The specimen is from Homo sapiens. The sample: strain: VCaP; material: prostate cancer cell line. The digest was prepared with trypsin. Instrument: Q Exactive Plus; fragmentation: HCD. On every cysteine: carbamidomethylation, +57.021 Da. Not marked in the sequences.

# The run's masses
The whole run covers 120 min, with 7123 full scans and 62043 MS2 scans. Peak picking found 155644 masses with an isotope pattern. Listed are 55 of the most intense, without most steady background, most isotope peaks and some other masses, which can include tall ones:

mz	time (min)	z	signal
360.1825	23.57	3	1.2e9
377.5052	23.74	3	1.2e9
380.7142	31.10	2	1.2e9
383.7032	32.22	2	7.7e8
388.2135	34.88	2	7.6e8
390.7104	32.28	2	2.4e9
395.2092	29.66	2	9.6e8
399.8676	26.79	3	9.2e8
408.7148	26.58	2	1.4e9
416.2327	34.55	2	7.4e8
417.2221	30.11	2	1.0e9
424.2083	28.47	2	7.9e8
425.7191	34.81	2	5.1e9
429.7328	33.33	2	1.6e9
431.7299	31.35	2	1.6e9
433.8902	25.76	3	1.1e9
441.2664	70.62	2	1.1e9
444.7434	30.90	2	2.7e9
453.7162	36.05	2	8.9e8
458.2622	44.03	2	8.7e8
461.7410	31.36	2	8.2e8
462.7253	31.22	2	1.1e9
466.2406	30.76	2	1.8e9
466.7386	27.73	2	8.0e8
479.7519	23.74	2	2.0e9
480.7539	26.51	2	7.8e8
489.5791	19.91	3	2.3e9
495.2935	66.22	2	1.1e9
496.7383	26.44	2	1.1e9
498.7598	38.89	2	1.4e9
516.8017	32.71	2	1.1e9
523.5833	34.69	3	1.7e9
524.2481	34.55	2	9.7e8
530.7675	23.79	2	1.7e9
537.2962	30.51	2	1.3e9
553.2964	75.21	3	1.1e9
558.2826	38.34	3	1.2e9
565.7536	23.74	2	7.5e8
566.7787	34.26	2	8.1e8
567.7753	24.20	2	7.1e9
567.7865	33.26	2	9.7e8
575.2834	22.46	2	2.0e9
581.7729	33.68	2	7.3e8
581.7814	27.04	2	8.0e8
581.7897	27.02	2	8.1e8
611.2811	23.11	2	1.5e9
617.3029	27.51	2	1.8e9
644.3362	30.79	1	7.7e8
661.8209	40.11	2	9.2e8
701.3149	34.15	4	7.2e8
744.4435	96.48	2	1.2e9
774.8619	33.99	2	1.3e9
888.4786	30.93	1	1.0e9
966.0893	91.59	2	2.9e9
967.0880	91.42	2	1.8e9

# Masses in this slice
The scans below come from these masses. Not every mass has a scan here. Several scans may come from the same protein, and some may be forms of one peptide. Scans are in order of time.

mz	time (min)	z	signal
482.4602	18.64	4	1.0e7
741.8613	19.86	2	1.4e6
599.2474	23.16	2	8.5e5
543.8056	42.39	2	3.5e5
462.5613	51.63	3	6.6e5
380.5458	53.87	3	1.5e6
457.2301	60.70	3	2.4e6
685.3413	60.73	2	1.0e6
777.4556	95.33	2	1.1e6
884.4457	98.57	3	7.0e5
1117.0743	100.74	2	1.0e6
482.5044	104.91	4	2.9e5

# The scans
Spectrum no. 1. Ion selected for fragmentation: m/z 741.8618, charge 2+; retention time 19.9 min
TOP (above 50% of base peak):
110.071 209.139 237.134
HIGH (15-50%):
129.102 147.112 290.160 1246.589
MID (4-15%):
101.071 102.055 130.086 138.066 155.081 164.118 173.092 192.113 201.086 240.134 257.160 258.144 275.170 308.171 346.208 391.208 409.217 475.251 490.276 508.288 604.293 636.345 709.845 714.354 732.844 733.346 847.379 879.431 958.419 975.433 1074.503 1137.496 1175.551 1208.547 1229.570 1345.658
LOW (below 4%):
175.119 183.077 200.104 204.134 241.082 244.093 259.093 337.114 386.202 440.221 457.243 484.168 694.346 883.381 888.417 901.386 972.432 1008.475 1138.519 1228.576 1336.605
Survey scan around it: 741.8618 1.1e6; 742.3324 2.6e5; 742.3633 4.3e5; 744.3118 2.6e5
Best match: HVATVQNEEEAQK (confident, 99%)
Assignments:
* 209.139 = a2
* 237.134 = b2
* 110.071 = H immonium
* 1246.589 = y11
* 290.160 = b3-18
* 129.102 = y1-18
* 147.112 = y1
* 258.144 = y2-17
* 173.092 = internal AT
* 1175.551 = y10
* 346.208 = y3
* 475.251 = y4
* 1345.658 = y12
* 201.086 = internal EA
* 130.086 = y1-17
* 958.419 = y8-17
* 308.171 = b3
* 490.276 = b5-18
* 975.433 = y8
* 391.208 = b4-18
* 847.379 = y7
* 636.345 = b6
* 604.293 = y5
* 1074.503 = y9
* 257.160 = y2-18
* 102.055 = E immonium
* 275.170 = y2
* 508.288 = b5
* 1229.570 = y11-17
* 101.071 = Q immonium
* 155.081 = internal AT-18
* 1208.547 = b11
* 879.431 = b8
* 409.217 = b4
* 1228.576 = y11-18
* 1336.605 = b12
* 200.104 = internal AQ
* 440.221 = b8^2
* 1008.475 = b9
* 259.093 = internal EE
* 241.082 = internal EE-18
* 457.243 = y4-18
* 244.093 = internal NE
* 183.077 = internal EA-18

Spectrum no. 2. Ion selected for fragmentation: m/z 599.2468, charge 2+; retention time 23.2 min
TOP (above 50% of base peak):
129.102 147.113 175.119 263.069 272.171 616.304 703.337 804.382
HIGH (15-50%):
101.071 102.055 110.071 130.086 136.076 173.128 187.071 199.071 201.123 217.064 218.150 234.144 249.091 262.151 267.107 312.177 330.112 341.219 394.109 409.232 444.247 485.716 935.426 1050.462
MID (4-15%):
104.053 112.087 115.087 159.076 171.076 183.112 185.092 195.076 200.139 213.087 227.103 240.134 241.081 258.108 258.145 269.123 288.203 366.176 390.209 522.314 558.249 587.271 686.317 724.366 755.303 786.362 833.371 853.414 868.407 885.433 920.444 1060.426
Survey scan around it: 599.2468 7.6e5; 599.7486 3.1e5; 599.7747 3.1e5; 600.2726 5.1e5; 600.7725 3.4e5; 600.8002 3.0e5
Best match: M[Oxidation]DMTSPEQSR (confident, 99%)
Assignments:
* 616.304 = y5
* 804.382 = y7
* 175.119 = y1
* 703.337 = y6
* 263.069 = b2
* 935.426 = y8
* 394.109 = b3
* 199.071 = b2-64
* 101.071 = Q immonium
* 102.055 = E immonium
* 330.112 = b3-64
* 262.151 = y2
* 112.087 = R-17 immonium
* 390.209 = y3
* 104.053 = M immonium

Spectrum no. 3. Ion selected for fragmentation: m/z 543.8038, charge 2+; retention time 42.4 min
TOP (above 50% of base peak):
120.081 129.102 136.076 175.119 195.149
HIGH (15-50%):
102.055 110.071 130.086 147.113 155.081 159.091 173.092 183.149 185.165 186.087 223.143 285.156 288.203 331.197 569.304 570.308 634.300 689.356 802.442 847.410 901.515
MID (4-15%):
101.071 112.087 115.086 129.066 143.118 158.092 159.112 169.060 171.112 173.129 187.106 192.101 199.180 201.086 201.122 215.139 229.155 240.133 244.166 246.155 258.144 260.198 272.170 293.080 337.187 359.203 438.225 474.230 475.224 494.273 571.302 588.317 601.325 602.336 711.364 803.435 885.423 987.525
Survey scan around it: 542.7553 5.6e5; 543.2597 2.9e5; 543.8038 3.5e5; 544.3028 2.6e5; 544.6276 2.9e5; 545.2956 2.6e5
Best match: NAVIGN[Deamidated]NKQK (unlikely, 35%) or NAVIGNN[Deamidated]KQK (unlikely, 30%) or NAVIGNNKQ[Deamidated]K (unlikely, 20%)
Assignments, assuming the first:
* 129.102 = y1-18
* 147.113 = y1
* 186.087 = b2
* 130.086 = y1-17
* 689.356 = y6
* 802.442 = y7
* 285.156 = b3
* 901.515 = y8
* 101.071 = Q immonium
* 158.092 = a2
* 169.060 = b2-17
* 258.144 = y2-17

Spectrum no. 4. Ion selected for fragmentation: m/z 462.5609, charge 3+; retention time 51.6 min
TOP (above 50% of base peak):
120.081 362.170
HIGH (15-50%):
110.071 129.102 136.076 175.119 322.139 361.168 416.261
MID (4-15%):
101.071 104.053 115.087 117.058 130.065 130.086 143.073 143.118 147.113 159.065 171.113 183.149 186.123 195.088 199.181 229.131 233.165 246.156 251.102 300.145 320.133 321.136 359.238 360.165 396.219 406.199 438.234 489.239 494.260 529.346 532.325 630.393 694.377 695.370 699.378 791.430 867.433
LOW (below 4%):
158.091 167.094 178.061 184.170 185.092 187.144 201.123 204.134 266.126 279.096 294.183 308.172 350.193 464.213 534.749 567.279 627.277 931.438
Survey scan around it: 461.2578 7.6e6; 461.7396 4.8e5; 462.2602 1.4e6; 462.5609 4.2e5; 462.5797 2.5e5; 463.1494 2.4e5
Best match: FLGHAQM[Oxidation]FGSFK (probable, 90%)
Assignments:
* 120.081 = F immonium
* 129.102 = y1-18
* 110.071 = H immonium
* 147.113 = y1
* 104.053 = M immonium
* 233.165 = a2
* 130.086 = y1-17
* 867.433 = y8-64
* 101.071 = Q immonium
* 438.234 = y4
* 308.172 = internal LGH
* 266.126 = internal GHA
* 931.438 = y8
* 294.183 = y2
* 534.749 = y9^2
Looks chimeric with: GKDYYQTLGLAR (3+, m/z 462.25): y1 175.119, b2 186.123, y2 246.156, y3 359.238, y4 416.261, b4 464.213, y5 529.346, b5 627.277, y6 630.393

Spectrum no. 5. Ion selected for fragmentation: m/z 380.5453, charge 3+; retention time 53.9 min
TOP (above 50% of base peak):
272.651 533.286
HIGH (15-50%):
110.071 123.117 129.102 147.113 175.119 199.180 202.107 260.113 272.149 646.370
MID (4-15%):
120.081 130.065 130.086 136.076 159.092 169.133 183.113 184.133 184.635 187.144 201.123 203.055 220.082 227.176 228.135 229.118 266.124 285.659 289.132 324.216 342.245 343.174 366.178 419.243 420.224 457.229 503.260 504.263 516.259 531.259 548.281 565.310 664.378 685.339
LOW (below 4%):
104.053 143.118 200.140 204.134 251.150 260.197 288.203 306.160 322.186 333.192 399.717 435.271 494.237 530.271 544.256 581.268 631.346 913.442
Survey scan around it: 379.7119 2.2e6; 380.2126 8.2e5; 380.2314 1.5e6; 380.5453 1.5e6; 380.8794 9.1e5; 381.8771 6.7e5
Best match: LLDLHQSWK (confident, 99%)
Assignments:
* 199.180 = a2
* 110.071 = H immonium
* 129.102 = y1-18
* 147.113 = y1
* 130.086 = y1-17
* 343.174 = y5^2
* 159.092 = W immonium
* 457.229 = y7^2
* 685.339 = y5
* 227.176 = b2
* 366.178 = internal DLH
* 420.224 = y3
* 548.281 = y4
* 531.259 = y4-17
* 399.717 = y6^2
* 530.271 = y4-18
* 333.192 = y2
* 494.237 = internal DLHQ

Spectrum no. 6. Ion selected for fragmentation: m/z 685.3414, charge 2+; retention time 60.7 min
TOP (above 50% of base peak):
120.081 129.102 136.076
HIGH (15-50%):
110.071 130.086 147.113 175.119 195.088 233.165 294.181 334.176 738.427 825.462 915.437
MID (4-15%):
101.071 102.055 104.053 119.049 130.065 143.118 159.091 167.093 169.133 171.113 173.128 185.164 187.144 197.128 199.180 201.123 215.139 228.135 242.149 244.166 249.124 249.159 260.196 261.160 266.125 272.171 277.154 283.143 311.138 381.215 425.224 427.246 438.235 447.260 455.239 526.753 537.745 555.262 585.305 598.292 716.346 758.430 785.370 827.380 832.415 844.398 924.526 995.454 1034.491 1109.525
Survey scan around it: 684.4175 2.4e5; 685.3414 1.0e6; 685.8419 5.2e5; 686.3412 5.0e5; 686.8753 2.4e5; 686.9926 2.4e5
Compared with scan 4, the neutral mass is about 15.99 Da lighter. Shared peaks include scan 4's y1, y2 and y4. Moved by the same mass, divided by the ion's charge: that scan's y8 to 915.437, y9^2 to 526.753.
Best match: FLGHAQMFGSFK (confident, 99%)
Assignments:
* 120.081 = F immonium
* 129.102 = y1-18
* 110.071 = H immonium
* 147.113 = y1
* 915.437 = y8
* 233.165 = a2
* 130.086 = y1-17
* 195.088 = internal GH
* 294.181 = y2
* 526.753 = y9^2
* 438.235 = y4
* 167.093 = internal GH-28
* 1109.525 = y10
* 844.398 = y7
* 277.154 = y2-17
* 716.346 = y6
* 555.262 = y10^2
* 1034.491 = y9-18
* 585.305 = y5
* 101.071 = Q immonium
* 261.160 = b2
* 427.246 = a4
* 381.215 = y3
* 827.380 = y7-17
* 171.113 = internal LG
* 266.125 = internal GHA
* 785.370 = b7
* 143.118 = internal LG-28
* 455.239 = b4
* 104.053 = M immonium

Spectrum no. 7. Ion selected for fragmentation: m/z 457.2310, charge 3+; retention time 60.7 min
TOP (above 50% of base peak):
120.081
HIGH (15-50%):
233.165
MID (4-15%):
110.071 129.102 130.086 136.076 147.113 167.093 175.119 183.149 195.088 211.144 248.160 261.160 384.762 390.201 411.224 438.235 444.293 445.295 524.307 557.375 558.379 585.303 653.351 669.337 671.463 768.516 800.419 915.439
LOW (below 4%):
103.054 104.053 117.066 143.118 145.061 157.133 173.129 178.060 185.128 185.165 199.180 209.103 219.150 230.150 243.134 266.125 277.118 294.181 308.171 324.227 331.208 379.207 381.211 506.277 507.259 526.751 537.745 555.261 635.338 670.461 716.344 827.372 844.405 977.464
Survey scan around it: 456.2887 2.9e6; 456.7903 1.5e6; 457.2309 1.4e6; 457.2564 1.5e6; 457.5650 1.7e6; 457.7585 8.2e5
Same neutral mass as scan 6, in a different charge state and at about the same time. Shared peaks include that scan's y3, y4, y5, y6, y7, y8, y9^2 and y10^2.
Best match: FLGHAQMFGSFK (confident, 99%)
Assignments:
* 120.081 = F immonium
* 233.165 = a2
* 129.102 = y1-18
* 110.071 = H immonium
* 195.088 = internal GH
* 147.113 = y1
* 915.439 = y8
* 130.086 = y1-17
* 438.235 = y4
* 585.303 = y5
* 167.093 = internal GH-28
* 261.160 = b2
* 294.181 = y2
* 266.125 = internal GHA
* 526.751 = y9^2
* 716.344 = y6
* 308.171 = internal LGH
* 104.053 = M immonium
* 381.211 = y3
* 844.405 = y7
* 827.372 = y7-17
* 209.103 = internal HA
* 555.261 = y10^2
* 379.207 = internal LGHA
* 145.061 = internal GS
* 117.066 = internal GS-28
Looks chimeric with: LFELYTK (2+, m/z 457.26): y2 248.160, b3 390.201, y3 411.224, y4 524.307, y5 653.351, y6 800.419

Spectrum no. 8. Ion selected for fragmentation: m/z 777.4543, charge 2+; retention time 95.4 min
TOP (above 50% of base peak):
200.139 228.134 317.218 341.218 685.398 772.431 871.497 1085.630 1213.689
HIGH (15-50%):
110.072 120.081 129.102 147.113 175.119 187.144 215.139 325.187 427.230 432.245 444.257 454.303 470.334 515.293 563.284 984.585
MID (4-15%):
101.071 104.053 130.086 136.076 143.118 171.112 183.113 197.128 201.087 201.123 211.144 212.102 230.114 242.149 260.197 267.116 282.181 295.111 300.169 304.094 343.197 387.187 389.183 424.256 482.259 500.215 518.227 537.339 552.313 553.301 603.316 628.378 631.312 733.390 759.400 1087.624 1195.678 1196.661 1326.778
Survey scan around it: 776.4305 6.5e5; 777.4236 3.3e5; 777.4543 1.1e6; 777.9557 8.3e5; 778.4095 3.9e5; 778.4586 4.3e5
Best match: NLIQTLVSGIAPATR (confident, 99%)
Assignments:
* 772.431 = y8
* 871.497 = y9
* 228.134 = b2
* 200.139 = a2
* 341.218 = b3
* 1213.689 = y12
* 685.398 = y7
* 1085.630 = y11
* 444.257 = y4
* 515.293 = y5
* 215.139 = internal TL
* 984.585 = y10
* 175.119 = y1
* 187.144 = internal TL-28
* 427.230 = y4-17
* 325.187 = internal IQT-18
* 242.149 = internal IQ
* 1326.778 = y13
* 1196.661 = y12-17
* 343.197 = internal IQT
* 1195.678 = y12-18
* 230.114 = internal QT
* 628.378 = y6
* 212.102 = internal QT-18
* 282.181 = internal IAP
* 101.071 = Q immonium
* 197.128 = internal TL-18
* 143.118 = internal GI-28
* 553.301 = b5-17
* 552.313 = b5-18
* 171.112 = internal GI

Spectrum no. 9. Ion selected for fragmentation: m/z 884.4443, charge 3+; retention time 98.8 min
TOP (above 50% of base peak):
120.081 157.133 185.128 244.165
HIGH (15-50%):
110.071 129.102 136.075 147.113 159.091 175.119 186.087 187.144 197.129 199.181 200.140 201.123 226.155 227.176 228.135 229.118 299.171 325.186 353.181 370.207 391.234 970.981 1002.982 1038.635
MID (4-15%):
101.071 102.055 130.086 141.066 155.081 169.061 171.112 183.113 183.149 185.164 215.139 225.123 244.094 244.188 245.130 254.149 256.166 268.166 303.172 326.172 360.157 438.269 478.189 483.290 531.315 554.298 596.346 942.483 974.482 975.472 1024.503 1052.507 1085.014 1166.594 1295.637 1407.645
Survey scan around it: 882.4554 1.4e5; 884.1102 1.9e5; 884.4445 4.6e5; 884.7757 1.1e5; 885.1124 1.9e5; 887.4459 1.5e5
Best match: AIANLYGPLM[Oxidation]ALNHMVQQDYFPK selected as M+1 (likely, 80%) or AIANLYGPLM[Oxidation]ALN[Deamidated]HMVQQDYFPK (unlikely, 5%)
Assignments, assuming the first:
* 244.165 = y2
* 157.133 = a2
* 185.128 = b2
* 120.081 = F immonium
* 129.102 = y1-18
* 299.171 = internal IAN
* 147.113 = y1
* 186.087 = internal AN
* 136.075 = Y immonium
* 110.071 = H immonium
* 370.207 = b4
* 353.181 = b4-17
* 970.981 = y17-64^2
* 226.155 = y2-18
* 228.135 = internal NL
* 200.140 = internal NL-28
* 391.234 = y3
* 1002.982 = y17^2
* 256.166 = b3
* 554.298 = y4
* 101.071 = Q immonium
* 130.086 = y1-17
* 974.482 = y16^2
* 483.290 = b5
* 1024.503 = y8
* 244.094 = internal QD
* 155.081 = internal GP
* 268.166 = internal GPL
* 245.130 = internal FP

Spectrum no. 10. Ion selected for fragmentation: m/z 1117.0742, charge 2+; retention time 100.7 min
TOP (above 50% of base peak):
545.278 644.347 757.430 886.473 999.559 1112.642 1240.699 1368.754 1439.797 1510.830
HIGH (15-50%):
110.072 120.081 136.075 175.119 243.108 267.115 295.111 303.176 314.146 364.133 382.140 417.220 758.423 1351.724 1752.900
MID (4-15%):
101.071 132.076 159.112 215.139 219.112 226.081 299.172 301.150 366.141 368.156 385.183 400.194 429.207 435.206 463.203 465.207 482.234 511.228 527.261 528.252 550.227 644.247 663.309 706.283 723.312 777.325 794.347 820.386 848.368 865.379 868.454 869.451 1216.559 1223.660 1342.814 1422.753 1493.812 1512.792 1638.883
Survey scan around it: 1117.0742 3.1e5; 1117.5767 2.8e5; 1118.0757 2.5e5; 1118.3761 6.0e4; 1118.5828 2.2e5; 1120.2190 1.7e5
Best match: YMSVNQAAQQLLEIVQNQR (confident, 99%)
Assignments:
* 644.347 = y5
* 545.278 = y4
* 886.473 = y7
* 1439.797 = y12
* 757.430 = y6
* 999.559 = y8
* 1510.830 = y13
* 1240.699 = y10
* 1112.642 = y9
* 1368.754 = y11
* 417.220 = y3
* 364.133 = b3-18
* 243.108 = internal NQ
* 267.115 = a2
* 175.119 = y1
* 382.140 = b3
* 295.111 = b2
* 136.075 = Y immonium
* 303.176 = y2
* 314.146 = internal NQA
* 1351.724 = y11-17
* 528.252 = y4-17
* 1638.883 = y14
* 1223.660 = y10-17
* 706.283 = b6-17
* 723.312 = b6
* 794.347 = b7
* 463.203 = b4-18
* 101.071 = Q immonium
* 777.325 = b7-17
* 869.451 = y7-17
* 301.150 = internal SVN
* 385.183 = internal NQAA
* 865.379 = b8
* 848.368 = b8-17
* 400.194 = y3-17
* 868.454 = y7-18
* 1493.812 = y13-17
* 429.207 = internal SVNQ

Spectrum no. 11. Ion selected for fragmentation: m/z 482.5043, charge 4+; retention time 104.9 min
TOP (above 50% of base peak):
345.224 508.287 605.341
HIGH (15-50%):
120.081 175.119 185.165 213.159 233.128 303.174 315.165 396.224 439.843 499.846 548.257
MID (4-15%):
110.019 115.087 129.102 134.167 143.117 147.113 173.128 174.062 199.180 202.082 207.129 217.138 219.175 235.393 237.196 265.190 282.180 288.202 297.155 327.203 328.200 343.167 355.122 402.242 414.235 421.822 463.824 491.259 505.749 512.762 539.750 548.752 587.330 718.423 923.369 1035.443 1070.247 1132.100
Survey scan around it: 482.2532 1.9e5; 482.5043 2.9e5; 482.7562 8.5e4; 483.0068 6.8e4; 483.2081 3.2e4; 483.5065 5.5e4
Best match: KGTYFDAIITDPPYGIR (probable, 90%)
Assignments:
* 605.341 = y5
* 345.224 = y3
* 508.287 = y4
* 175.119 = y1
* 303.174 = y5^2
* 120.081 = F immonium
* 288.202 = y2
* 328.200 = y3-17
* 491.259 = y4-17

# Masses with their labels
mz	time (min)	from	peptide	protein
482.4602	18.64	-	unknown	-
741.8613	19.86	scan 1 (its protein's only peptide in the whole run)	HVATVQNEEEAQK	C1orf21 (rests on one peptide)
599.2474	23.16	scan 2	M[Oxidation]DMTSPEQSR	CHAMP1
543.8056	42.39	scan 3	NAVIGN[Deamidated]NKQK (site uncertain)	ARMC8
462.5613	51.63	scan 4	FLGHAQM[Oxidation]FGSFK	PIK3C2A
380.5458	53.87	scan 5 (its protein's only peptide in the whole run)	LLDLHQSWK	PGGT1B (rests on one peptide)
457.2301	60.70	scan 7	FLGHAQMFGSFK	PIK3C2A
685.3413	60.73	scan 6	FLGHAQMFGSFK	PIK3C2A
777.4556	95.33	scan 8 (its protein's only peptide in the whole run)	NLIQTLVSGIAPATR	CHTF18 (rests on one peptide)
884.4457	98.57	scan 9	AIANLYGPLM[Oxidation]ALNHMVQQDYFPK selected as M+1 (uncertain)	RANGAP1
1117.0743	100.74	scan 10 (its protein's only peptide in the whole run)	YMSVNQAAQQLLEIVQNQR	DPH5 (rests on one peptide)
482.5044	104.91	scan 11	KGTYFDAIITDPPYGIR	TRMT11